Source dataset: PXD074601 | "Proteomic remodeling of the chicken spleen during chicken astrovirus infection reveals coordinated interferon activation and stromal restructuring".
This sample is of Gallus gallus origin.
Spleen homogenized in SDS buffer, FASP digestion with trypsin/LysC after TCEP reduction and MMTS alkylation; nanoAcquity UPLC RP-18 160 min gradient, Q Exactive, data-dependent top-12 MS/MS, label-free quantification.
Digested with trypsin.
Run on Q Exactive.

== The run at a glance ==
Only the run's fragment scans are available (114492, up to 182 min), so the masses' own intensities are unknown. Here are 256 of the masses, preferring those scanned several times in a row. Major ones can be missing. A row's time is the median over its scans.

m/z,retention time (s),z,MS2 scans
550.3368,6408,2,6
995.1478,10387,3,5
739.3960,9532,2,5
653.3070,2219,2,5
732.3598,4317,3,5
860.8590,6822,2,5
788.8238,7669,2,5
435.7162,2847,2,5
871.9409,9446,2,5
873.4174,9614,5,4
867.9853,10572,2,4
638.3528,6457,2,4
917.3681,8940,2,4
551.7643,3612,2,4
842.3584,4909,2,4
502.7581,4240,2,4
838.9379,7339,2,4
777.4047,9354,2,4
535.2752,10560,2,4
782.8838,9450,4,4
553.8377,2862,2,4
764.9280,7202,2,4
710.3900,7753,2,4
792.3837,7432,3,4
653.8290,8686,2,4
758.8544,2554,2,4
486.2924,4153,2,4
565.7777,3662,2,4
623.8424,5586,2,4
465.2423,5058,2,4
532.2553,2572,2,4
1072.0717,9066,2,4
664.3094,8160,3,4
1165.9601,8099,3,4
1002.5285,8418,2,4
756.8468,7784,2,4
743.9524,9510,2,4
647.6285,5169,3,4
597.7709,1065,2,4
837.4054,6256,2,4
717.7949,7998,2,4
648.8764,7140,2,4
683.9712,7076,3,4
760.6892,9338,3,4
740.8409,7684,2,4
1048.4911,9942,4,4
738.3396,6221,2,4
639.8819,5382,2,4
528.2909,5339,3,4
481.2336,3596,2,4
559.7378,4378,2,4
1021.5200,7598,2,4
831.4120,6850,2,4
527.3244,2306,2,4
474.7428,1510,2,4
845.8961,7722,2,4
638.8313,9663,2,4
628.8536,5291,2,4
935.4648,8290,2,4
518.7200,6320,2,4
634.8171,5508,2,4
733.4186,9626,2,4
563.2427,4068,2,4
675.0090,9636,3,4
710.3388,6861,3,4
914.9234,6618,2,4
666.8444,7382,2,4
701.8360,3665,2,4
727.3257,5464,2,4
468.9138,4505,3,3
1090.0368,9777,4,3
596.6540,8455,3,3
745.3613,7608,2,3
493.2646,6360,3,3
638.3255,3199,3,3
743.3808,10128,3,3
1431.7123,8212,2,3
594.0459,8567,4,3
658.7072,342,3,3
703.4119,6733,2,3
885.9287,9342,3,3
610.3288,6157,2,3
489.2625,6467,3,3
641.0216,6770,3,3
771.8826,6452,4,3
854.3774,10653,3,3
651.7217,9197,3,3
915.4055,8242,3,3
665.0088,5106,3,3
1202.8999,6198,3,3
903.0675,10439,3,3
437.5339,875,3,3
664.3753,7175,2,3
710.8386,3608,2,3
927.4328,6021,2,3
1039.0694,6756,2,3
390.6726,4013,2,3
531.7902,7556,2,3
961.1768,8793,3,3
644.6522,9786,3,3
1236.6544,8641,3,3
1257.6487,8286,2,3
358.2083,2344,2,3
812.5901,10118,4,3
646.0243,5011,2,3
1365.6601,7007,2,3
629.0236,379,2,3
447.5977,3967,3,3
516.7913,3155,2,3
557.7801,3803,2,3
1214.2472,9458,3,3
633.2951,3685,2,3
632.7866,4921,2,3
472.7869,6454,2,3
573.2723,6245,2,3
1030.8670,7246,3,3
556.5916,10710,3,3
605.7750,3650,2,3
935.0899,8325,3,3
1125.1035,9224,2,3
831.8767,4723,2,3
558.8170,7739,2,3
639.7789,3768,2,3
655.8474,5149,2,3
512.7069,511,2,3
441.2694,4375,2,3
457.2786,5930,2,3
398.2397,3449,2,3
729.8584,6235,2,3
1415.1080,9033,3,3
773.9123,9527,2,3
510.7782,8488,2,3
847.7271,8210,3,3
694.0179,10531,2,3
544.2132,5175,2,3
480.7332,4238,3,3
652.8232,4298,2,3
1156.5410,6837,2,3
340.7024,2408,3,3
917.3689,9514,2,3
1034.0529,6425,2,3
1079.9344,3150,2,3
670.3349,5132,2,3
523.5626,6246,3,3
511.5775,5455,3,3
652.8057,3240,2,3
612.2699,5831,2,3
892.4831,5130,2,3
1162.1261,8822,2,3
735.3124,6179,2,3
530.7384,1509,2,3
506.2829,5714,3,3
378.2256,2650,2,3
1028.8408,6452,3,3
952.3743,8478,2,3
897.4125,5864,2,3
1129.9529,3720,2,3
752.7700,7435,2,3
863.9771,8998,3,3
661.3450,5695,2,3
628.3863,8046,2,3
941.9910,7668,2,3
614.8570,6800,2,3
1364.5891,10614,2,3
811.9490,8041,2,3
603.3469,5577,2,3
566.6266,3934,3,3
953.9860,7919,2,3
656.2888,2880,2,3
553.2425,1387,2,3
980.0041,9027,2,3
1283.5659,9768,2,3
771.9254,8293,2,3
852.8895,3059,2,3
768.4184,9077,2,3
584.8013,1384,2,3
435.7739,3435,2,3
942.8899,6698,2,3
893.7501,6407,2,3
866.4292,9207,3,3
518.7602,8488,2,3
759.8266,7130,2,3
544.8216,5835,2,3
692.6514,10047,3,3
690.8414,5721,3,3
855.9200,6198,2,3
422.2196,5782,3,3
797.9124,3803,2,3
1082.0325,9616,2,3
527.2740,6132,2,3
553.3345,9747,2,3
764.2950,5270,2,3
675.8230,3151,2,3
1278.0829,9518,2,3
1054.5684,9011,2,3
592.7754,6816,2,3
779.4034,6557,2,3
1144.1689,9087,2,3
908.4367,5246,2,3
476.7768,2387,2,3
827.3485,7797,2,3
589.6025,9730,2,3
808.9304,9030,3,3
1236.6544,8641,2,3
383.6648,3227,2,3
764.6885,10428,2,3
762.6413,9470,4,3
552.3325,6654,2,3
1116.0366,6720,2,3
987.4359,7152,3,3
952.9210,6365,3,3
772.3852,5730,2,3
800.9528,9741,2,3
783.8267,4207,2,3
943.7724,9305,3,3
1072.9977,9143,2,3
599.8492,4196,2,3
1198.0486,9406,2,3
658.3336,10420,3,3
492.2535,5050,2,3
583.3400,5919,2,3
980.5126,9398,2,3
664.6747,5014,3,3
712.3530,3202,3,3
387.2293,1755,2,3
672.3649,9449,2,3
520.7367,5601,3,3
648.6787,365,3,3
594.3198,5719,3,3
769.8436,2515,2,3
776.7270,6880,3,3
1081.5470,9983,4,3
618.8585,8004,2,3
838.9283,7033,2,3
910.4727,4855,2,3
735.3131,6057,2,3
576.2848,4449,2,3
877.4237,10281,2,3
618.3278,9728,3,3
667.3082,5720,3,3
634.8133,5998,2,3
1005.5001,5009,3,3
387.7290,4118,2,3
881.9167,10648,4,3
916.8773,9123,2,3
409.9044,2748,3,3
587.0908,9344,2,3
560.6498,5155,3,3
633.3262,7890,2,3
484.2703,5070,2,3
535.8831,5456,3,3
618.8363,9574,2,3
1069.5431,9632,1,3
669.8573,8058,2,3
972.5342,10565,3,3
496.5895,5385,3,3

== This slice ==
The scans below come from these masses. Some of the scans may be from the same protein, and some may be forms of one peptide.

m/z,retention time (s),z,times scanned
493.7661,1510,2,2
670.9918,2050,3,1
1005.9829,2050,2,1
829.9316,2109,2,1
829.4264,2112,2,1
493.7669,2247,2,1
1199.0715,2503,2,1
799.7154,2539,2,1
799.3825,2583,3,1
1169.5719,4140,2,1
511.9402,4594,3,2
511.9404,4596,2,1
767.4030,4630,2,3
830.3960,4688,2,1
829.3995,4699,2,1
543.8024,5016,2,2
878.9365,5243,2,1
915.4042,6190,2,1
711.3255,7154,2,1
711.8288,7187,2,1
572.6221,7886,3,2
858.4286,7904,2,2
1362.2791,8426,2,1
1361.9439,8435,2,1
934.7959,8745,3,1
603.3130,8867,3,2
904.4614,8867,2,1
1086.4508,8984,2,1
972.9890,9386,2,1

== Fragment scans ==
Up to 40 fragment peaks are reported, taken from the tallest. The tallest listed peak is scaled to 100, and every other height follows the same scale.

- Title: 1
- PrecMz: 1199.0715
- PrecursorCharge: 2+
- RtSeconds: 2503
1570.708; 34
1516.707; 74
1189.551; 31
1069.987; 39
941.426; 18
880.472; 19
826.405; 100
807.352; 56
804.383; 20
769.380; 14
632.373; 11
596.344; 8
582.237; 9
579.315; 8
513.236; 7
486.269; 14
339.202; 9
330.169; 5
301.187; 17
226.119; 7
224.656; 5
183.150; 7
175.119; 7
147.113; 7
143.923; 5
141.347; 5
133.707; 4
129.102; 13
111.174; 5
Marked peaks: 147.11 -> y1 +K, 301.19 -> y3 +GP, 486.27 -> y5 +GQ, 769.38 -> y8 +PGE, 826.41 -> y9 +G, 941.43 -> y10 +N[Deamidated], 1069.99 -> y22^2+, 596.34 -> b5, 1570.71 -> b15, 129.10 -> y1-H2O, 579.32 -> b5-NH3, 1189.55 -> parent-H2O^2+, 339.20 -> int. PLQ
Sequences that fit:
#1 KEPLQGQSGNELSSN[Deamidated]GPGEGQGPK picked at isotope +1 (90%)
Source protein: Bifunctional glutamate/proline--tRNA ligase (EPRS, A0A3Q2TSP8)

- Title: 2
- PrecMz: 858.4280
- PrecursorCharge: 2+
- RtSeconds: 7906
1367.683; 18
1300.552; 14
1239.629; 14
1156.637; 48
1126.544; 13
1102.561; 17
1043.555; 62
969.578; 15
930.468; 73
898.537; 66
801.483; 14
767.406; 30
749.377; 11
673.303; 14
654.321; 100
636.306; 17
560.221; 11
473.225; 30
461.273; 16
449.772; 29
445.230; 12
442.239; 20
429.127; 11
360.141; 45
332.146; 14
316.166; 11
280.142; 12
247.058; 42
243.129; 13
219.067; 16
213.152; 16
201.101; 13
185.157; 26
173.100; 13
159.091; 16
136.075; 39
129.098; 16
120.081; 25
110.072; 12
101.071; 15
Marked peaks: 442.24 -> y4, 654.32 -> y6 +PD, 767.41 -> y7 +I, 930.47 -> y8 +Y, 1043.56 -> y9 +I, 1156.64 -> y10 +L, 560.22 -> b5, 673.30 -> b6 +L, 636.31 -> y6-H2O, 749.38 -> y13-H2O^2+, 429.13 -> b4-H2O, 247.06 -> int. PC[Methylthio], 360.14 -> int. PC[Methylthio]I, 473.23 -> int. PC[Methylthio]IL, 110.07 -> imm. H, 136.08 -> imm. Y
Sequences that fit:
#1 EAPC[Methylthio]ILIYIPDGHTK (90%)
Source protein: Bifunctional glutamate/proline--tRNA ligase (EPRS, A0A3Q2TSP8)

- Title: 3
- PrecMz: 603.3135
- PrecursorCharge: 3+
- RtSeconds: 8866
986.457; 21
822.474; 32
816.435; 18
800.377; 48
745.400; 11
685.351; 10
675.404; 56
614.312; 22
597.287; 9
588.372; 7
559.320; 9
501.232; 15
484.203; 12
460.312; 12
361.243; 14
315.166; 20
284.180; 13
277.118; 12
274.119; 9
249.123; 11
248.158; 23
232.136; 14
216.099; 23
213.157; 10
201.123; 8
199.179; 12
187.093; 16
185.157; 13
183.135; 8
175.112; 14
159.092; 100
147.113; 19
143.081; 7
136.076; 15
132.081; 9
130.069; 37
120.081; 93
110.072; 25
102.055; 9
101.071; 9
Marked peaks: 147.11 -> y1 +K, 248.16 -> y2 +T, 361.24 -> y3 +I, 460.31 -> y4 +V, 588.37 -> y5 +Q, 675.40 -> y6 +S, 822.47 -> y7 +F, 501.23 -> b4, 614.31 -> b5 +L, 685.35 -> b6 +A, 800.38 -> b7 +D, 986.46 -> b8 +W, 484.20 -> b4-NH3, 597.29 -> b5-NH3, 216.10 -> int. SQ, 315.17 -> int. SQV, 101.07 -> imm. Q, 102.06 -> imm. E, 120.08 -> imm. F, 159.09 -> imm. W
Sequences that fit:
#1 KEENLADWFSQVITK (99%)
Source protein: Bifunctional glutamate/proline--tRNA ligase (EPRS, A0A3Q2TSP8)

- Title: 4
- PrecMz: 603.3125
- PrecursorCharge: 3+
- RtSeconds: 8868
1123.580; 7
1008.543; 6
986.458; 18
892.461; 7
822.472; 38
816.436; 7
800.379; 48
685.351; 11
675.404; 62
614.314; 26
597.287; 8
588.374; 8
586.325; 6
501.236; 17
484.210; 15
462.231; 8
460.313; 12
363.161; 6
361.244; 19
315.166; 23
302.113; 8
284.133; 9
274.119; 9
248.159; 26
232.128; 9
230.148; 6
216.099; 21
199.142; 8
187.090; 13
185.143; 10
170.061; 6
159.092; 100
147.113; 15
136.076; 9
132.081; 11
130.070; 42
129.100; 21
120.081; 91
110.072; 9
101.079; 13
The same precursor as scan 3 and at about the same time. The peaks in common include scan 3's b8, y1, y2, y3, y4, y5, y6 and y7.
Marked peaks: 147.11 -> y1 +K, 248.16 -> y2 +T, 361.24 -> y3 +I, 460.31 -> y4 +V, 588.37 -> y5 +Q, 675.40 -> y6 +S, 822.47 -> y7 +F, 1008.54 -> y8 +W, 1123.58 -> y9 +D, 614.31 -> b5, 685.35 -> b6 +A, 800.38 -> b7 +D, 986.46 -> b8 +W, 597.29 -> b5-NH3, 230.15 -> a2, 216.10 -> int. SQ, 274.12 -> int. DW-CO, 302.11 -> int. DW, 315.17 -> int. SQV, 462.23 -> int. FSQV, 120.08 -> imm. F, 159.09 -> imm. W
Sequences that fit:
#1 KEENLADWFSQVITK (99%)
Source protein: Bifunctional glutamate/proline--tRNA ligase (EPRS, A0A3Q2TSP8)

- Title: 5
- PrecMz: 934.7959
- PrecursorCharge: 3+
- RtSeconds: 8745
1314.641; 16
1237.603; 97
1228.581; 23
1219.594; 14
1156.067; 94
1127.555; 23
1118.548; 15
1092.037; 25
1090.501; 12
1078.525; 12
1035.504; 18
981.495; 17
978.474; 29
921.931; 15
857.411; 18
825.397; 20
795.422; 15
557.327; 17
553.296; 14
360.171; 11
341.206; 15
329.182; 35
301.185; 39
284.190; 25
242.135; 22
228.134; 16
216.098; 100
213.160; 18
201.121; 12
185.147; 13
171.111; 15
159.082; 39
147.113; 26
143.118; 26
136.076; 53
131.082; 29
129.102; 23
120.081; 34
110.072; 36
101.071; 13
Marked peaks: 147.11 -> y1 +K, 553.30 -> y5, 795.42 -> y7 +LE, 981.50 -> y8 +W, 1118.55 -> y9 +H, 857.41 -> y14^2+, 921.93 -> y15^2+ +E, 978.47 -> y16^2+ +L, 1092.04 -> y18^2+ +NL, 1127.56 -> y19^2+ +A, 1156.07 -> y20^2+ +G, 1237.60 -> y21^2+ +Y, 216.10 -> b3 +SAG, 329.18 -> b4 +L, 129.10 -> y1-H2O, 301.19 -> y3-H2O, 1228.58 -> y21-H2O^2+, 131.08 -> a2, 143.12 -> int. GL-CO, 171.11 -> int. GL, 228.13 -> int. NL, 110.07 -> imm. H, 120.08 -> imm. F, 136.08 -> imm. Y
Sequences that fit:
#1 SAGLYGANLLEHTEIDHWLEFSATK (99%)
Source protein: Bifunctional glutamate/proline--tRNA ligase (EPRS, A0A3Q2TSP8)

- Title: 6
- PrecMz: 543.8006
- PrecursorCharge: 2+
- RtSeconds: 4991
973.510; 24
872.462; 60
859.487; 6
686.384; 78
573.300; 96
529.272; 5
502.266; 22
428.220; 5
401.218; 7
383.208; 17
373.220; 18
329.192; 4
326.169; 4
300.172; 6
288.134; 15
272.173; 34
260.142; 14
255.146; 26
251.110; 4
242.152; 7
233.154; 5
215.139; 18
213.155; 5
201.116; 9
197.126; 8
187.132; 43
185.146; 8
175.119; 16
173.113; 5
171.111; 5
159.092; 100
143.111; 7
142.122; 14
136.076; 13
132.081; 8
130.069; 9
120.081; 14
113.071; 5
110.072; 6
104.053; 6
Marked peaks: 175.12 -> y1 +R, 272.17 -> y2 +P, 373.22 -> y3 +T, 502.27 -> y4 +E, 573.30 -> y5 +A, 686.38 -> y6 +L, 872.46 -> y7 +W, 973.51 -> y8 +T, 215.14 -> b2 +IT, 401.22 -> b3 +W, 255.15 -> y2-NH3, 428.22 -> y7-NH3^2+, 197.13 -> b2-H2O, 383.21 -> b3-H2O, 288.13 -> int. TW, 300.17 -> int. WL, 159.09 -> imm. W
Sequences that fit:
#1 ITWLAETPR (99%)
Source protein: Bifunctional glutamate/proline--tRNA ligase (EPRS, A0A3Q2TSP8)

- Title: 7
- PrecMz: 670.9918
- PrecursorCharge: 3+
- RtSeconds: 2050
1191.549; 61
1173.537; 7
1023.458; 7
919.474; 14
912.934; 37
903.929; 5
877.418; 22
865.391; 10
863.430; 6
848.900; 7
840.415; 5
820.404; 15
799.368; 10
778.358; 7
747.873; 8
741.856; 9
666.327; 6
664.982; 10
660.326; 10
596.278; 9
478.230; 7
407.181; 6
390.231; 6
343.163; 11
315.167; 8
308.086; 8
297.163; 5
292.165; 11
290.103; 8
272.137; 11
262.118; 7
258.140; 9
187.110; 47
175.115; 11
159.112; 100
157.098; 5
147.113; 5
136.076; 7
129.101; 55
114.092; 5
Marked peaks: 147.11 -> y1 +K, 390.23 -> y3 +KD, 778.36 -> y7, 865.39 -> y8 +S, 1023.46 -> y10 +SA, 1191.55 -> y12 +PA, 596.28 -> y12^2+, 660.33 -> y13^2+ +K, 741.86 -> y14^2+ +Y, 799.37 -> y15^2+ +D, 848.90 -> y16^2+ +V, 877.42 -> y17^2+ +G, 912.93 -> y18^2+ +A, 187.11 -> b2 +SV, 315.17 -> b4 +AG, 129.10 -> y1-H2O, 1173.54 -> y12-H2O, 903.93 -> y18-H2O^2+, 159.11 -> a2, 664.98 -> parent-H2O^3+, 157.10 -> int. GV, 292.17 -> int. YK, 343.16 -> int. AGVD, 136.08 -> imm. Y
Sequences that fit:
#1 SVAGVDYKPASASSADDKDK (99%)
Source protein: Bifunctional glutamate/proline--tRNA ligase (EPRS, A0A3Q2TSP8)

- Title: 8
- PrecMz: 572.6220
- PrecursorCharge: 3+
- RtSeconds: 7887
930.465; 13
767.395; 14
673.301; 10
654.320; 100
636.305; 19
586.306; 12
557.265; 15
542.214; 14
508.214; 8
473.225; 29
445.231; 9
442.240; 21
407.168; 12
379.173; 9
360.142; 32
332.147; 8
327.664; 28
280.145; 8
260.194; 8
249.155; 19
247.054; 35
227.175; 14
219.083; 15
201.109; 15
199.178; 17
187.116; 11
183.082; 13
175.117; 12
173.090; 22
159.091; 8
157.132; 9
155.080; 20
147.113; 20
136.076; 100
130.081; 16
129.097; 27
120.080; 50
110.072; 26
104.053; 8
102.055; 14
The same neutral mass as scan 2, at another charge and at about the same time. The peaks in common include scan 2's b6, y4, y6, y7 and y8.
Marked peaks: 147.11 -> y1 +K, 442.24 -> y4 +GHT, 557.27 -> y5 +D, 654.32 -> y6 +P, 327.66 -> y6^2+, 767.40 -> y7 +I, 930.47 -> y8 +Y, 673.30 -> b6, 636.31 -> y6-H2O, 542.21 -> b5-H2O, 102.06 -> a1, 173.09 -> a2, 199.18 -> int. IL-CO, 227.18 -> int. IL, 247.05 -> int. PC[Methylthio], 360.14 -> int. PC[Methylthio]I, 407.17 -> int. PDGH, 473.23 -> int. PC[Methylthio]IL, 508.21 -> int. PDGHT, 586.31 -> int. PC[Methylthio]ILI, 110.07 -> imm. H, 136.08 -> imm. Y
Sequences that fit:
#1 EAPC[Methylthio]ILIYIPDGHTK (99%)
Source protein: Bifunctional glutamate/proline--tRNA ligase (EPRS, A0A3Q2TSP8)

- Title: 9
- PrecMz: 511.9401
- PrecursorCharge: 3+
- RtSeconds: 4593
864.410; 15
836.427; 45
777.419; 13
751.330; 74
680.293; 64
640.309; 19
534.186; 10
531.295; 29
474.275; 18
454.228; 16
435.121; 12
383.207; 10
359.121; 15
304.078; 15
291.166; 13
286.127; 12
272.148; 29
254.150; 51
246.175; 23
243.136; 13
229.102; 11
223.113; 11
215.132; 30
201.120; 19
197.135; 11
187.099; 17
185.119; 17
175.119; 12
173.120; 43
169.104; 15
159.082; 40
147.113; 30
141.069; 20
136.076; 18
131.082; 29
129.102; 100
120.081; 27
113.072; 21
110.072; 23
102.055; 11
Marked peaks: 147.11 -> y1 +K, 291.17 -> y3 +GS, 454.23 -> y4 +Y, 640.31 -> y5 +W, 836.43 -> y7 +PV, 129.10 -> y1-H2O, 777.42 -> b8-H2O, 136.08 -> imm. Y
Sequences that fit:
#1 NADVGLKPVWYGSK (90%)
Source protein: Bifunctional glutamate/proline--tRNA ligase (EPRS, A0A3Q2TSP8)

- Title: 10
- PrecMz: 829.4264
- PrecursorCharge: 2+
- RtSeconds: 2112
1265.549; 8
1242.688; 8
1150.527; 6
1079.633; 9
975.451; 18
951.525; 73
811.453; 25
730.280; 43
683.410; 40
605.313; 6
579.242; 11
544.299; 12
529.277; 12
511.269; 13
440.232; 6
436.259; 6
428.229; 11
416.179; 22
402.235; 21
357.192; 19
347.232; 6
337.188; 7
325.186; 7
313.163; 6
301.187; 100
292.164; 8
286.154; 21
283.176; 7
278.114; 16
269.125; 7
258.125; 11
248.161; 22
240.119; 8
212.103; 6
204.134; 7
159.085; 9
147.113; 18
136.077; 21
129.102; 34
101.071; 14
Marked peaks: 147.11 -> y1 +K, 248.16 -> y2 +T, 347.23 -> y3 +V, 683.41 -> y7, 951.53 -> y10 +PGN, 1079.63 -> y11 +K, 1242.69 -> y12 +Y, 416.18 -> b4, 579.24 -> b5 +Y, 975.45 -> b9, 129.10 -> y1-H2O, 269.13 -> b3-H2O, 283.18 -> int. KPG, 337.19 -> int. PPAA, 436.26 -> int. PPAAV, 101.07 -> imm. Q, 136.08 -> imm. Y
Sequences that fit:
#1 TGQEYKPGNPPAAVTK (90%)
Source protein: Bifunctional glutamate/proline--tRNA ligase (EPRS, A0A3Q2TSP8)

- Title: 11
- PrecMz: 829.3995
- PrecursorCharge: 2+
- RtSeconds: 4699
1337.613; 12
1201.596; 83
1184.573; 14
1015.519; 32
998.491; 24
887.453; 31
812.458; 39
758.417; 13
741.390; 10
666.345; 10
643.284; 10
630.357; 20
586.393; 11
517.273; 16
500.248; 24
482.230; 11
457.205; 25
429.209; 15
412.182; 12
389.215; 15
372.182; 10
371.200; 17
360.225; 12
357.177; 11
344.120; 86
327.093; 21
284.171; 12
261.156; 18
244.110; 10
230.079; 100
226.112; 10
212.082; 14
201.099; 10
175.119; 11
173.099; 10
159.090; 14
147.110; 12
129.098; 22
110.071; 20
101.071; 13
Marked peaks: 261.16 -> y2 +NK, 389.22 -> y3 +Q, 517.27 -> y4 +Q, 630.36 -> y5 +L, 758.42 -> y6 +Q, 887.45 -> y7 +E, 1015.52 -> y8 +Q, 1201.60 -> y9 +W, 230.08 -> b2 +DN, 344.12 -> b3 +N, 457.21 -> b4 +I, 643.28 -> b5 +W, 500.25 -> y4-NH3, 741.39 -> y6-NH3, 371.20 -> y6-NH3^2+, 998.49 -> y8-NH3, 1184.57 -> y9-NH3, 327.09 -> b3-NH3, 429.21 -> a4, 101.07 -> imm. Q, 159.09 -> imm. W
Sequences that fit:
#1 DNNIWQEQLQQNK (99%)
Source protein: Bifunctional glutamate/proline--tRNA ligase (EPRS, A0A3Q2TSP8)

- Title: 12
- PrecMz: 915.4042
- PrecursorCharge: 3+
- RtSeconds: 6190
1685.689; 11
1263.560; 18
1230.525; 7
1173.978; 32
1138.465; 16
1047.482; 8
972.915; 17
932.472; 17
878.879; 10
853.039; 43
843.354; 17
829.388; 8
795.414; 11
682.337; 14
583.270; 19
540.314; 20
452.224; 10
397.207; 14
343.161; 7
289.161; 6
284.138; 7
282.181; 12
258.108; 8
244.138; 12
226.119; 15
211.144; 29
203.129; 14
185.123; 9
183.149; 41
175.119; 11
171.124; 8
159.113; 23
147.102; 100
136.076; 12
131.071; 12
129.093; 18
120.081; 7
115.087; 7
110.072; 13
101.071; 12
Marked peaks: 175.12 -> y1 +R, 289.16 -> y2 +N, 452.22 -> y3 +Y, 583.27 -> y4 +M, 682.34 -> y5 +V, 795.41 -> y6 +L, 932.47 -> y7 +H, 1263.56 -> y10 +SED, 1685.69 -> y14, 843.35 -> y14^2+, 878.88 -> y15^2+ +A, 972.92 -> y17^2+ +ST, 1138.47 -> y20^2+ +DDT, 1173.98 -> y21^2+ +A, 1230.53 -> y22^2+ +L, 853.04 -> y23^3+ +P, 159.11 -> a2, 282.18 -> int. PLA, 397.21 -> int. PLAD, 110.07 -> imm. H, 136.08 -> imm. Y
Sequences that fit:
#1 SVPLADDTSTATC[Methylthio]TASEDHLVMYNR picked at isotope +1 (99%)
Source protein: Bifunctional glutamate/proline--tRNA ligase (EPRS, A0A3Q2TSP8)

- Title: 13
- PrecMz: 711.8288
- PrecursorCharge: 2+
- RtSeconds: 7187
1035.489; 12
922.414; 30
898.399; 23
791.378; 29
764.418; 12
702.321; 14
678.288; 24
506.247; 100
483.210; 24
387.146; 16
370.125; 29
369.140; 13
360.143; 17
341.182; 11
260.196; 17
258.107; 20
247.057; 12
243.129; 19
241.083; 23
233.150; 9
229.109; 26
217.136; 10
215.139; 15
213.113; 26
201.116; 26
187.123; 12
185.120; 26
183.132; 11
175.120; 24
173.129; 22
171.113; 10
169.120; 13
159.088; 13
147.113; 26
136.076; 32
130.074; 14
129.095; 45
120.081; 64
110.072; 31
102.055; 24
Marked peaks: 147.11 -> y1 +K, 260.20 -> y2 +L, 506.25 -> y4 +PC[Methylthio], 678.29 -> y6 +GD, 791.38 -> y7 +L, 922.41 -> y8 +M, 1035.49 -> y9 +L, 258.11 -> b2 +QE, 387.15 -> b3 +E, 241.08 -> b2-NH3, 369.14 -> b3-H2O, 370.13 -> b3-NH3, 483.21 -> b4-NH3, 898.40 -> b8-H2O, 702.32 -> parent-H2O^2+, 171.11 -> int. LG, 247.06 -> int. PC[Methylthio], 360.14 -> int. PC[Methylthio]L, 102.06 -> imm. E
Sequences that fit:
#1 QEELMLGDPC[Methylthio]LK picked at isotope +1 (99%)
Source protein: Bifunctional glutamate/proline--tRNA ligase (EPRS, A0A3Q2TSP8)

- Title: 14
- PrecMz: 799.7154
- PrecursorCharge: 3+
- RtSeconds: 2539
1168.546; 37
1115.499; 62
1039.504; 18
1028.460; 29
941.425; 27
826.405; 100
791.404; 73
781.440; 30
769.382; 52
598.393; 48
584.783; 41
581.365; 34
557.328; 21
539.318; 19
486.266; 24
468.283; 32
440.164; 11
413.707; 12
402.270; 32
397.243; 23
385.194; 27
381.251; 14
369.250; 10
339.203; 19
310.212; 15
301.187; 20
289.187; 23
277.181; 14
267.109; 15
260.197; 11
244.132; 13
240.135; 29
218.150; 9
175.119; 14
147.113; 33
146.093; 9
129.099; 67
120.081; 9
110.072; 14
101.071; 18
Marked peaks: 147.11 -> y1 +K, 301.19 -> y3 +GP, 486.27 -> y5 +GQ, 769.38 -> y8 +PGE, 385.19 -> y8^2+, 826.41 -> y9 +G, 413.71 -> y9^2+, 941.43 -> y10 +N[Deamidated], 1028.46 -> y11 +S, 1115.50 -> y12 +S, 468.28 -> b4, 1039.50 -> b10, 1168.55 -> b11 +E, 584.78 -> b11^2+, 240.14 -> b2-H2O, 339.20 -> int. PLQ, 101.07 -> imm. Q
Sequences that fit:
#1 KEPLQGQSGNELSSN[Deamidated]GPGEGQGPK picked at isotope +1 (90%)
Source protein: Bifunctional glutamate/proline--tRNA ligase (EPRS, A0A3Q2TSP8)

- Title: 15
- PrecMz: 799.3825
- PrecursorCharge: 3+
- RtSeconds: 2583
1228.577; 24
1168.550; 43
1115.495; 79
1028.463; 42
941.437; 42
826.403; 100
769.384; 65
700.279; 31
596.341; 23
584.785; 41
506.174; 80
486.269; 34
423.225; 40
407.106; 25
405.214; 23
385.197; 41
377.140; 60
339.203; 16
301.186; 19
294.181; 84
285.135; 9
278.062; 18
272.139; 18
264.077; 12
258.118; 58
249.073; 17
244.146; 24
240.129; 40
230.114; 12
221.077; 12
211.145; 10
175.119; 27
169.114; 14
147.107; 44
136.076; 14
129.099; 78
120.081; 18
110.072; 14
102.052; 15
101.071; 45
Marked peaks: 301.19 -> y3 +GPK, 486.27 -> y5 +GQ, 769.38 -> y8 +PGE, 385.20 -> y8^2+, 826.40 -> y9 +G, 941.44 -> y10 +N[Deamidated], 1028.46 -> y11 +S, 1115.50 -> y12 +S, 1228.58 -> y13 +L, 596.34 -> b5, 1168.55 -> b11, 584.79 -> b11^2+, 339.20 -> int. PLQ, 101.07 -> imm. Q
Sequences that fit:
#1 KEPLQGQSGNELSSN[Deamidated]GPGEGQGPK (90%)
Source protein: Bifunctional glutamate/proline--tRNA ligase (EPRS, A0A3Q2TSP8)

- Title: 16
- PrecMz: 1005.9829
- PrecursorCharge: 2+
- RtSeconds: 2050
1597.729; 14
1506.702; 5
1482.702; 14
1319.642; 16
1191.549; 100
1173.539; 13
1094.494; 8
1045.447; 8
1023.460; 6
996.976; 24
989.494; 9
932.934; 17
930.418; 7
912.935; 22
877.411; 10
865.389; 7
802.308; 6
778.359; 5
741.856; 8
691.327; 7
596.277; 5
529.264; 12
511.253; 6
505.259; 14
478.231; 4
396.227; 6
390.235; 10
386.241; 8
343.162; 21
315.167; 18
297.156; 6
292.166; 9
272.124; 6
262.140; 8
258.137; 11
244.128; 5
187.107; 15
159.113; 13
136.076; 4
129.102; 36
The same neutral mass as scan 7, in a different charge state and at about the same time. Recurring here: that scan's y7, y8, y10, y12, y12^2+, y14^2+, y17^2+ and y18^2+.
Marked peaks: 262.14 -> y2 +DK, 390.24 -> y3 +K, 505.26 -> y4 +D, 691.33 -> y6 +AD, 778.36 -> y7 +S, 865.39 -> y8 +S, 1023.46 -> y10 +SA, 1094.49 -> y11 +A, 1191.55 -> y12 +P, 596.28 -> y12^2+, 1319.64 -> y13 +K, 1482.70 -> y14 +Y, 741.86 -> y14^2+, 1597.73 -> y15 +D, 877.41 -> y17^2+ +GV, 912.94 -> y18^2+ +A, 187.11 -> b2 +SV, 315.17 -> b4 +AG, 529.26 -> b6 +VD, 1506.70 -> b16, 932.93 -> b19^2+ +DKD, 129.10 -> y1-H2O, 244.13 -> y2-H2O, 1173.54 -> y12-H2O, 297.16 -> b4-H2O, 396.23 -> b5-H2O, 511.25 -> b6-H2O, 159.11 -> a2, 996.98 -> parent-H2O^2+, 272.12 -> int. GVD, 292.17 -> int. YK, 343.16 -> int. AGVD, 136.08 -> imm. Y
Sequences that fit:
#1 SVAGVDYKPASASSADDKDK (99%)
Source protein: Bifunctional glutamate/proline--tRNA ligase (EPRS, A0A3Q2TSP8)

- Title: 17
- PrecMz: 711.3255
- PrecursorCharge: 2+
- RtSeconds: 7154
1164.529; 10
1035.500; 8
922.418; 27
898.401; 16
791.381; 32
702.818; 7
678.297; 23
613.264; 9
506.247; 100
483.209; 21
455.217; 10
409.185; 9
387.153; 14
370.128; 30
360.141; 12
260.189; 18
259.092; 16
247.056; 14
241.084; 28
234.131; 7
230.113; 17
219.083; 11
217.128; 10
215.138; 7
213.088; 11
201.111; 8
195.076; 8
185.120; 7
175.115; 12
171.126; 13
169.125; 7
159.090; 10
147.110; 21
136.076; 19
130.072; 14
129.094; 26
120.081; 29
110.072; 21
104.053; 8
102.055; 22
Marked peaks: 147.11 -> y1 +K, 506.25 -> y4 +PC[Methylthio]L, 678.30 -> y6 +GD, 791.38 -> y7 +L, 922.42 -> y8 +M, 1035.50 -> y9 +L, 1164.53 -> y10 +E, 387.15 -> b3 +QEE, 241.08 -> b2-NH3, 370.13 -> b3-NH3, 483.21 -> b4-NH3, 613.26 -> b5-H2O, 898.40 -> b8-H2O, 230.11 -> a2, 702.82 -> parent-NH3^2+, 213.09 -> int. DP, 247.06 -> int. PC[Methylthio], 259.09 -> int. EE, 360.14 -> int. PC[Methylthio]L, 102.06 -> imm. E, 104.05 -> imm. M
Sequences that fit:
#1 QEELMLGDPC[Methylthio]LK (99%)
Source protein: Bifunctional glutamate/proline--tRNA ligase (EPRS, A0A3Q2TSP8)

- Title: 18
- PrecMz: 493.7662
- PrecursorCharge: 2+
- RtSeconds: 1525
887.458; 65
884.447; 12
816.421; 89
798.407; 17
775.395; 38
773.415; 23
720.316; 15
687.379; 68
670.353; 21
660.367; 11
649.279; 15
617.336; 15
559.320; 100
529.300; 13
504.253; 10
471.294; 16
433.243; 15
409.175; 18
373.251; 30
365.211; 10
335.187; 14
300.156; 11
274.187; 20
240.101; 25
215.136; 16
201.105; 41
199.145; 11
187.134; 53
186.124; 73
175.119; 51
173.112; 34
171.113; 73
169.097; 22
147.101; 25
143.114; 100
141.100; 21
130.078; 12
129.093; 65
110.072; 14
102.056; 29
Marked peaks: 175.12 -> y1 +R, 274.19 -> y2 +V, 559.32 -> y5 +GEV, 687.38 -> y6 +Q, 816.42 -> y7 +E, 887.46 -> y8 +A, 171.11 -> b2 +VA, 300.16 -> b3 +E, 670.35 -> y6-NH3, 335.19 -> y6-H2O^2+, 798.41 -> y7-H2O, 199.15 -> int. VV, 102.06 -> imm. E
Sequences that fit:
#1 VAEQGEVVR (99%)
Source protein: Bifunctional glutamate/proline--tRNA ligase (EPRS, A0A3Q2TSP8)

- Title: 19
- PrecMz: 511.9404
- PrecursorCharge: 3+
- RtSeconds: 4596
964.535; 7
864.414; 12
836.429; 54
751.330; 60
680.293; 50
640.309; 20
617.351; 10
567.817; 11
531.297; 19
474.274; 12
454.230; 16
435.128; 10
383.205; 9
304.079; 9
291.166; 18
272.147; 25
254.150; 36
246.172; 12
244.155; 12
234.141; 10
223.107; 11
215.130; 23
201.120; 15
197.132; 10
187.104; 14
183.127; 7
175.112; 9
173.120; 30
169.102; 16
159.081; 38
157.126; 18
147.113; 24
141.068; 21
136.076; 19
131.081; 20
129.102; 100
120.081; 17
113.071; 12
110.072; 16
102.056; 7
The same precursor as scan 9 and at about the same time. The peaks in common include that scan's y1, y3, y4, y5 and y7.
Marked peaks: 147.11 -> y1 +K, 291.17 -> y3 +GS, 454.23 -> y4 +Y, 640.31 -> y5 +W, 836.43 -> y7 +PV, 567.82 -> y10^2+ +GLK, 617.35 -> y11^2+ +V, 129.10 -> y1-H2O, 383.21 -> int. PVW, 136.08 -> imm. Y
Sequences that fit:
#1 NADVGLKPVWYGSK (99%)
Source protein: Bifunctional glutamate/proline--tRNA ligase (EPRS, A0A3Q2TSP8)

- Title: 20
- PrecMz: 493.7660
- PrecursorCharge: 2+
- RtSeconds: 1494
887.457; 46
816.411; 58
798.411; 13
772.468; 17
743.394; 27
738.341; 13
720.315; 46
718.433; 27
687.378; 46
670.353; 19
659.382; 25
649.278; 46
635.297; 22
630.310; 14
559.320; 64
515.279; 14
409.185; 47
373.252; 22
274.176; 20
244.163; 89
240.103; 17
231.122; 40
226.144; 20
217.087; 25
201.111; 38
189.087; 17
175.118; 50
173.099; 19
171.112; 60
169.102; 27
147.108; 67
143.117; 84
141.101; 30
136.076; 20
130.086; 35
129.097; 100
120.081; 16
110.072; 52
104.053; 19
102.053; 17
The same precursor as scan 18. The peaks in common include scan 18's b2, y1, y5, y6, y7 and y8.
Marked peaks: 175.12 -> y1 +R, 373.25 -> y3 +VV, 559.32 -> y5 +GE, 687.38 -> y6 +Q, 816.41 -> y7 +E, 887.46 -> y8 +A, 171.11 -> b2 +VA, 670.35 -> y6-NH3, 798.41 -> y7-H2O, 143.12 -> a2, 102.05 -> imm. E
Sequences that fit:
#1 VAEQGEVVR (98%)
Source protein: Bifunctional glutamate/proline--tRNA ligase (EPRS, A0A3Q2TSP8)

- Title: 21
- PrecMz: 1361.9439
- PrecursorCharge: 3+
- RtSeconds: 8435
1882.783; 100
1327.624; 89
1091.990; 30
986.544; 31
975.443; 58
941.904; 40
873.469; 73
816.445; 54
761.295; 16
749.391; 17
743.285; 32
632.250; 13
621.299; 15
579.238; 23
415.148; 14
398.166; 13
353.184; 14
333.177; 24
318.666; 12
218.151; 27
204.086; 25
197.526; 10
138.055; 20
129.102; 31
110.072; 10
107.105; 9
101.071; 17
Marked peaks: 218.15 -> y2 +AK, 333.18 -> y3 +D, 816.45 -> y8, 873.47 -> y9 +G, 986.54 -> y10 +L, 1882.78 -> y18, 941.90 -> y18^2+, 579.24 -> b5, 975.44 -> b9, 1327.62 -> b13, 129.10 -> y1-H2O, 398.17 -> b4-H2O, 1091.99 -> b22-H2O^2+, 415.15 -> int. APPC[Methylthio], 101.07 -> imm. Q
Sequences that fit:
#1 TGQEYKPGNPPSAPPC[Methylthio]ASSATLPSSVC[Methylthio]C[Methylthio]NNLGPSSLVDAK picked at isotope +1 (60%)
Source protein: Bifunctional glutamate/proline--tRNA ligase (EPRS, A0A3Q2TSP8), if the peptide is right

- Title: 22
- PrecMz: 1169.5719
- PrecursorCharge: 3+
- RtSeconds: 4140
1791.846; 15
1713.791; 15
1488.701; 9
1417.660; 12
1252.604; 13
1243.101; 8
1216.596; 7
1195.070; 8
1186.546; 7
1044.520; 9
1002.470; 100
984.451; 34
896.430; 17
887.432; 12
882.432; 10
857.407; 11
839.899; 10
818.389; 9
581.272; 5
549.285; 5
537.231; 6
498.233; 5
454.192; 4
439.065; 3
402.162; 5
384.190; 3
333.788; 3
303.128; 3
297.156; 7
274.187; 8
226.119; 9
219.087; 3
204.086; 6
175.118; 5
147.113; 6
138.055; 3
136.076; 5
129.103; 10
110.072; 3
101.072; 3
Marked peaks: 147.11 -> y1 +K, 549.29 -> y5, 818.39 -> y8 +GPD, 1002.47 -> y10 +PS, 1216.60 -> y12 +TI, 1417.66 -> y14 +SN, 1488.70 -> y15 +A, 857.41 -> y17^2+ +PQ, 402.16 -> b4, 984.45 -> b9, 839.90 -> b16^2+, 1791.85 -> b17 +L, 896.43 -> b17^2+, 1044.52 -> b20^2+ +PQA, 129.10 -> y1-H2O, 1252.60 -> y25-NH3^2+, 581.27 -> b11-NH3^2+, 887.43 -> b17-H2O^2+, 1186.55 -> b23-H2O^2+, 1243.10 -> b24-H2O^2+, 226.12 -> int. PQ, 297.16 -> int. PQA, 303.13 -> int. SNT, 454.19 -> int. PSGPD, 101.07 -> imm. Q, 110.07 -> imm. H, 136.08 -> imm. Y
Sequences that fit:
#1 TGQDYKPGHPPVAQDSLPQASNTIPSGPDTTEAK picked at isotope +2 (90%)
Source protein: Bifunctional glutamate/proline--tRNA ligase (EPRS, A0A3Q2TSP8)

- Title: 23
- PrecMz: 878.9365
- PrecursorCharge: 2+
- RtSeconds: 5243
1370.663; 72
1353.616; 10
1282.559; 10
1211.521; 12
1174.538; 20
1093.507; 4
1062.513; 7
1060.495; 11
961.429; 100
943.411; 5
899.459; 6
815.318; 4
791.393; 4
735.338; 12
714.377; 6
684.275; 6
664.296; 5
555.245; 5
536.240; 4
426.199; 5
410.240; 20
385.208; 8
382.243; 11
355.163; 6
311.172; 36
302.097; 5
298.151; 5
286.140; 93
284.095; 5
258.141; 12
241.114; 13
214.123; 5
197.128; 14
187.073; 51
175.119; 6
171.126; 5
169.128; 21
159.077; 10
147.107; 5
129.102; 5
Marked peaks: 536.24 -> y4, 664.30 -> y5 +Q, 735.34 -> y6 +A, 961.43 -> y8 +PE, 1060.50 -> y9 +V, 1174.54 -> y10 +N, 1370.66 -> y12 +PV, 187.07 -> b2 +DA, 286.14 -> b3 +V, 385.21 -> b4 +V, 129.10 -> y1-H2O, 943.41 -> y8-H2O, 159.08 -> a2, 258.14 -> a3, 197.13 -> int. VP, 311.17 -> int. PVN, 410.24 -> int. VPVN, 426.20 -> int. PEAQ, 555.25 -> int. PEAQE
Sequences that fit:
#1 DAVVPVNVPEAQEEMK picked at isotope +2 (99%)
Source protein: Bifunctional glutamate/proline--tRNA ligase (EPRS, A0A3Q2TSP8)

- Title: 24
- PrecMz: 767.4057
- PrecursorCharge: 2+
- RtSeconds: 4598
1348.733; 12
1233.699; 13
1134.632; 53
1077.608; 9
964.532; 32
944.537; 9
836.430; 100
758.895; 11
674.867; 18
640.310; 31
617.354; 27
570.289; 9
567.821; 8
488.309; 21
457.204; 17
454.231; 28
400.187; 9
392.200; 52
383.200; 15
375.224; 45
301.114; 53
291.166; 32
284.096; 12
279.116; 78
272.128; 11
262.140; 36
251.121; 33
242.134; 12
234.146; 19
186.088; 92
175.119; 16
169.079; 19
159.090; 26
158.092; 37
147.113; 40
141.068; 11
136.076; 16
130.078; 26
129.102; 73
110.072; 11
The same neutral mass as scan 9, in a different charge state and at about the same time. Recurring here: that scan's y1, y3, y4, y5 and y7.
Marked peaks: 147.11 -> y1 +K, 234.15 -> y2 +S, 291.17 -> y3 +G, 454.23 -> y4 +Y, 640.31 -> y5 +W, 836.43 -> y7 +PV, 964.53 -> y8 +K, 1077.61 -> y9 +L, 1134.63 -> y10 +G, 567.82 -> y10^2+, 1233.70 -> y11 +V, 617.35 -> y11^2+, 1348.73 -> y12 +D, 674.87 -> y12^2+, 186.09 -> b2 +NA, 301.11 -> b3 +D, 400.19 -> b4 +V, 457.20 -> b5 +G, 570.29 -> b6 +L, 129.10 -> y1-H2O, 158.09 -> a2, 758.90 -> parent-NH3^2+, 136.08 -> imm. Y, 159.09 -> imm. W
Sequences that fit:
#1 NADVGLKPVWYGSK (99%)
Source protein: Bifunctional glutamate/proline--tRNA ligase (EPRS, A0A3Q2TSP8)

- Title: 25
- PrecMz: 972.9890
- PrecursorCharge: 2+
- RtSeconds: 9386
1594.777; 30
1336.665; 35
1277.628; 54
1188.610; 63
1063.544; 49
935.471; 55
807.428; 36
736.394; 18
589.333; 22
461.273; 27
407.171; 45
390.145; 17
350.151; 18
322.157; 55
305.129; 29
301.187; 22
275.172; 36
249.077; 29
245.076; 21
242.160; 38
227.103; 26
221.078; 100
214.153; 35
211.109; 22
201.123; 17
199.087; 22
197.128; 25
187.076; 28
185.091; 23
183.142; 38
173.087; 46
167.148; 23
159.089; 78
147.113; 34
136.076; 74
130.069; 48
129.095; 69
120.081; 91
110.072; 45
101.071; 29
Marked peaks: 147.11 -> y1 +K, 275.17 -> y3 +GA, 461.27 -> y5 +SV, 589.33 -> y6 +Q, 736.39 -> y7 +F, 807.43 -> y8 +A, 1063.54 -> y10 +QQ, 1277.63 -> y12 +DV, 350.15 -> b2 +WY, 407.17 -> b3 +G, 201.12 -> y2-NH3, 322.16 -> a2, 101.07 -> imm. Q, 120.08 -> imm. F, 136.08 -> imm. Y, 159.09 -> imm. W
Sequences that fit:
#1 WYGFLDVQQAFQSVGAK picked at isotope +1 (99%)
Source protein: Bifunctional glutamate/proline--tRNA ligase (EPRS, A0A3Q2TSP8)

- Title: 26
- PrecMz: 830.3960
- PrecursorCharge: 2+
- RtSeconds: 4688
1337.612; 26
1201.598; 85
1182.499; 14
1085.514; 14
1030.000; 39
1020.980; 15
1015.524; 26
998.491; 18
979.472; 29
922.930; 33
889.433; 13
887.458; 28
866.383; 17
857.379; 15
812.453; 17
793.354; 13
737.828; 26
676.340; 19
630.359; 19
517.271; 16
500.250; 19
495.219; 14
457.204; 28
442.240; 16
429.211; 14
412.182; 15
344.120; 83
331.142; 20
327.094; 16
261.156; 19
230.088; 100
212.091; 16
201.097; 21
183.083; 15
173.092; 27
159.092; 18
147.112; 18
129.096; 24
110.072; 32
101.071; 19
Marked peaks: 147.11 -> y1 +K, 261.16 -> y2 +N, 517.27 -> y4 +QQ, 630.36 -> y5 +L, 887.46 -> y7 +EQ, 1015.52 -> y8 +Q, 1201.60 -> y9 +W, 344.12 -> b3 +DNN, 457.20 -> b4 +I, 500.25 -> y4-NH3, 998.49 -> y8-NH3, 327.09 -> b3-NH3, 429.21 -> a4, 101.07 -> imm. Q, 159.09 -> imm. W
Sequences that fit:
#1 DNNIWQEQLQQNK picked at isotope +2 (90%)
Source protein: Bifunctional glutamate/proline--tRNA ligase (EPRS, A0A3Q2TSP8)

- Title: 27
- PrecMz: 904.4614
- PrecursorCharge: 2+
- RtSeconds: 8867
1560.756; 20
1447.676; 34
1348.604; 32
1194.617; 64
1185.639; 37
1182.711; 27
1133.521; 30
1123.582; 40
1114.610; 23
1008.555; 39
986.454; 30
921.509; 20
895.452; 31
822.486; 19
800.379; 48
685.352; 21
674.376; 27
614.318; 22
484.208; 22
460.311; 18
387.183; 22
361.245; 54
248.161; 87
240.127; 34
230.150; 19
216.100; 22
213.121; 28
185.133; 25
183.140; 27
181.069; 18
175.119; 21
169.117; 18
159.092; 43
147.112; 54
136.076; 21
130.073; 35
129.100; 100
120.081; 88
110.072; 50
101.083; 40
The same neutral mass as scan 4, at another charge and at about the same time. Recurring here: scan 4's b8, y1, y2, y3, y4, y7, y8 and y9.
Marked peaks: 147.11 -> y1 +K, 248.16 -> y2 +T, 361.25 -> y3 +I, 460.31 -> y4 +V, 822.49 -> y7 +FSQ, 1008.56 -> y8 +W, 1123.58 -> y9 +D, 1194.62 -> y10 +A, 387.18 -> b3 +KEE, 614.32 -> b5 +NL, 685.35 -> b6 +A, 800.38 -> b7 +D, 986.45 -> b8 +W, 1133.52 -> b9 +F, 1348.60 -> b11 +SQ, 1447.68 -> b12 +V, 1560.76 -> b13 +I, 484.21 -> b4-NH3, 230.15 -> a2, 895.45 -> parent-H2O^2+, 216.10 -> int. SQ, 120.08 -> imm. F, 159.09 -> imm. W
Sequences that fit:
#1 KEENLADWFSQVITK (99%)
Source protein: Bifunctional glutamate/proline--tRNA ligase (EPRS, A0A3Q2TSP8)

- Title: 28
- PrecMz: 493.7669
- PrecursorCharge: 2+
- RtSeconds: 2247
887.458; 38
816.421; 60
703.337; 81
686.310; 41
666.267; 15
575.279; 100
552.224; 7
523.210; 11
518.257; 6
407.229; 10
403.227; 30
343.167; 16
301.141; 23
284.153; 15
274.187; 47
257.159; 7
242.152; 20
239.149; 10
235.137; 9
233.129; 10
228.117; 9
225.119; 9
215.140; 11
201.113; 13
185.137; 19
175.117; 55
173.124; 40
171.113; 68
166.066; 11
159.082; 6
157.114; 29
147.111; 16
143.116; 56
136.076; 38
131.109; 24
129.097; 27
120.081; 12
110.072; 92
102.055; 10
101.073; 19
Marked peaks: 175.12 -> y1 +R, 274.19 -> y2 +V, 403.23 -> y3 +E, 518.26 -> y4 +D, 575.28 -> y5 +G, 703.34 -> y6 +Q, 816.42 -> y7 +L, 887.46 -> y8 +A, 171.11 -> b2 +VA, 257.16 -> y2-NH3, 686.31 -> y6-NH3, 343.17 -> y6-H2O^2+, 143.12 -> a2, 242.15 -> int. LQ, 102.06 -> imm. E
Sequences that fit:
#1 VALQGDEVR (99%)
Source protein: Bifunctional glutamate/proline--tRNA ligase (EPRS, A0A3Q2TSP8)

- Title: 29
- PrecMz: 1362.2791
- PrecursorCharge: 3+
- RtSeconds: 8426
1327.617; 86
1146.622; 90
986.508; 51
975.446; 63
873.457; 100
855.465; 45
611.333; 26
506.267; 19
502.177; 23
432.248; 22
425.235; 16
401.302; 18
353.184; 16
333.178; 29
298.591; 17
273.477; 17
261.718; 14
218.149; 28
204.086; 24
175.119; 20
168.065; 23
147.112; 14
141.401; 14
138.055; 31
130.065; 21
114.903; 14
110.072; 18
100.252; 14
Marked peaks: 147.11 -> y1 +K, 218.15 -> y2 +A, 333.18 -> y3 +D, 432.25 -> y4 +V, 873.46 -> y9, 975.45 -> b9, 1327.62 -> b13, 855.47 -> y9-H2O, 502.18 -> int. PPC[Methylthio]AS
Sequences that fit:
#1 TGQEYKPGNPPSAPPC[Methylthio]ASSATLPSSVC[Methylthio]C[Methylthio]NNLGPSSLVDAK picked at isotope +2 (55%)
Source protein: Bifunctional glutamate/proline--tRNA ligase (EPRS, A0A3Q2TSP8), if the peptide is right

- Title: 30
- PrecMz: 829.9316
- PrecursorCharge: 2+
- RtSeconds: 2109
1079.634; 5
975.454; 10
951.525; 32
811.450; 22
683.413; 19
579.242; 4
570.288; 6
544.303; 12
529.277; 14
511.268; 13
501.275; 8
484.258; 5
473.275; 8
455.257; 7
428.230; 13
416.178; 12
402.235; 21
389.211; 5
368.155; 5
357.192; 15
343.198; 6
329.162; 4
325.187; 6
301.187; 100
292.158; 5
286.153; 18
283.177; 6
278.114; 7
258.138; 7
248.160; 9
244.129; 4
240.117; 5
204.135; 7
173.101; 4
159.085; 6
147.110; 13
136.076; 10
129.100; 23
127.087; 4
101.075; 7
Marked peaks: 248.16 -> y2 +TK, 683.41 -> y7, 951.53 -> y10 +PGN, 1079.63 -> y11 +K, 416.18 -> b4, 579.24 -> b5 +Y, 975.45 -> b9, 283.18 -> int. KPG, 343.20 -> int. AAVT, 136.08 -> imm. Y
Sequences that fit:
#1 TGQEYKPGNPPAAVTK picked at isotope +1 (90%)
Source protein: Bifunctional glutamate/proline--tRNA ligase (EPRS, A0A3Q2TSP8)

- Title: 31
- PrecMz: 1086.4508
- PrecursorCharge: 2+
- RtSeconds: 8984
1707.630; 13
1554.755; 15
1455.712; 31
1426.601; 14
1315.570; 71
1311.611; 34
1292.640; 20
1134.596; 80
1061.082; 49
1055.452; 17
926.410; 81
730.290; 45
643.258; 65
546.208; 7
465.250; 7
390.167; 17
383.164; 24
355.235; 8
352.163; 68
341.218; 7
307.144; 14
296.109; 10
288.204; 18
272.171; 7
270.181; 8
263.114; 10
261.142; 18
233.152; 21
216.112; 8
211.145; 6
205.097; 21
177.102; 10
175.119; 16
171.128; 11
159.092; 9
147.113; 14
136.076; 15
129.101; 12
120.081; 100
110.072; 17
Marked peaks: 147.11 -> y1 +K, 296.11 -> y2 +C[Methylthio], 546.21 -> y4 +YS, 643.26 -> y5 +P, 730.29 -> y6 +S, 926.41 -> y8 +PV, 1055.45 -> y9 +E, 1315.57 -> y11 +PY, 205.10 -> b2 +GF, 352.16 -> b3 +F, 465.25 -> b4 +I, 129.10 -> y1-H2O, 1426.60 -> y12-NH3, 177.10 -> a2, 390.17 -> int. PYE, 120.08 -> imm. F, 136.08 -> imm. Y
Sequences that fit:
#1 GFFIC[Methylthio]DQPYEPVSPYSC[Methylthio]K (99%)
Source protein: Bifunctional glutamate/proline--tRNA ligase (EPRS, A0A3Q2TSP8)

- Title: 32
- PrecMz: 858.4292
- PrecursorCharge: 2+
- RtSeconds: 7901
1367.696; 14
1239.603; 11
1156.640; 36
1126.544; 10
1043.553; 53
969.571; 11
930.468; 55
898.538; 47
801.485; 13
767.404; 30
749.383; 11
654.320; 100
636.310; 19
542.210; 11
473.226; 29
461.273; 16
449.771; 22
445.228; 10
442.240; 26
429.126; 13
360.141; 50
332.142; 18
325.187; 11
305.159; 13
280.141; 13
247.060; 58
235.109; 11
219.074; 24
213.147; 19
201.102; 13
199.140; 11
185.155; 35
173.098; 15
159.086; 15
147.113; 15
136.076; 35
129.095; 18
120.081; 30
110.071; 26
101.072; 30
Same neutral mass as scan 8, at another charge and at about the same time. Recurring here: that scan's y1, y4, y6, y7 and y8.
Marked peaks: 147.11 -> y1 +K, 442.24 -> y4 +GHT, 654.32 -> y6 +PD, 767.40 -> y7 +I, 930.47 -> y8 +Y, 1043.55 -> y9 +I, 1156.64 -> y10 +L, 636.31 -> y6-H2O, 429.13 -> b4-H2O, 542.21 -> b5-H2O, 360.14 -> int. PC[Methylthio]I, 473.23 -> int. PC[Methylthio]IL, 110.07 -> imm. H, 136.08 -> imm. Y
Sequences that fit:
#1 EAPC[Methylthio]ILIYIPDGHTK (99%)
Source protein: Bifunctional glutamate/proline--tRNA ligase (EPRS, A0A3Q2TSP8)

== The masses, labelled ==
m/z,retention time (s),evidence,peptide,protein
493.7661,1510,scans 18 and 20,VAEQGEVVR,EPRS
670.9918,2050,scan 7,SVAGVDYKPASASSADDKDK,EPRS
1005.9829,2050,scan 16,SVAGVDYKPASASSADDKDK,EPRS
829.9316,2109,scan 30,TGQEYKPGNPPAAVTK picked at isotope +1,EPRS
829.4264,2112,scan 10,TGQEYKPGNPPAAVTK,EPRS
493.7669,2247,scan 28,VALQGDEVR,EPRS
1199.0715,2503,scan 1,KEPLQGQSGNELSSN[Deamidated]GPGEGQGPK picked at isotope +1,EPRS
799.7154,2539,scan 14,KEPLQGQSGNELSSN[Deamidated]GPGEGQGPK picked at isotope +1,EPRS
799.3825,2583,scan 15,KEPLQGQSGNELSSN[Deamidated]GPGEGQGPK,EPRS
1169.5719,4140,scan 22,TGQDYKPGHPPVAQDSLPQASNTIPSGPDTTEAK picked at isotope +2,EPRS
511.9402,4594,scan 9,NADVGLKPVWYGSK,EPRS
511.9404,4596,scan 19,NADVGLKPVWYGSK,EPRS
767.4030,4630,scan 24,NADVGLKPVWYGSK,EPRS
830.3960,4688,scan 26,DNNIWQEQLQQNK picked at isotope +2,EPRS
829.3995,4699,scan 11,DNNIWQEQLQQNK,EPRS
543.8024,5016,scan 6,ITWLAETPR,EPRS
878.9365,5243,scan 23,DAVVPVNVPEAQEEMK picked at isotope +2,EPRS
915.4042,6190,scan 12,SVPLADDTSTATC[Methylthio]TASEDHLVMYNR picked at isotope +1,EPRS
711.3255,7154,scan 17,QEELMLGDPC[Methylthio]LK,EPRS
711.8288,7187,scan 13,QEELMLGDPC[Methylthio]LK picked at isotope +1,EPRS
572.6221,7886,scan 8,EAPC[Methylthio]ILIYIPDGHTK,EPRS
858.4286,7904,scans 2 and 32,EAPC[Methylthio]ILIYIPDGHTK,EPRS
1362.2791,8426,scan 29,TGQEYKPGNPPSAPPC[Methylthio]ASSATLPSSVC[Methylthio]C[Methylthio]NNLGPSSLVDAK picked at isotope +2 (uncertain),"EPRS, if the peptide is right"
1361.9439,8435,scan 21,TGQEYKPGNPPSAPPC[Methylthio]ASSATLPSSVC[Methylthio]C[Methylthio]NNLGPSSLVDAK picked at isotope +1 (uncertain),"EPRS, if the peptide is right"
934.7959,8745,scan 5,SAGLYGANLLEHTEIDHWLEFSATK,EPRS
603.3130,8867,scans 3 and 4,KEENLADWFSQVITK,EPRS
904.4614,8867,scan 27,KEENLADWFSQVITK,EPRS
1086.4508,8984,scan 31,GFFIC[Methylthio]DQPYEPVSPYSC[Methylthio]K,EPRS
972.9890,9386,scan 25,WYGFLDVQQAFQSVGAK picked at isotope +1,EPRS

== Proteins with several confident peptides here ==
- Scans 1, 2, 3, 4, 5, 6, 7, 8, 9, 10, 11, 12, 13, 14, 15, 16, 17, 18, 19, 20, 22, 23, 24, 25, 26, 27, 28, 30, 31 and 32: 17 peptides of Bifunctional glutamate/proline--tRNA ligase (EPRS, A0A3Q2TSP8). These scans cover residues 64-88, 130-142, 150-166, 520-535, 543-556, 614-622, 658-669, 683-715, 743-767, 806-821, 843-851, 1045-1078, 1084-1092, 1120-1139, 1163-1186 and 1197-1211 of its 1689 residues. Scans 21 and 29 may belong here too.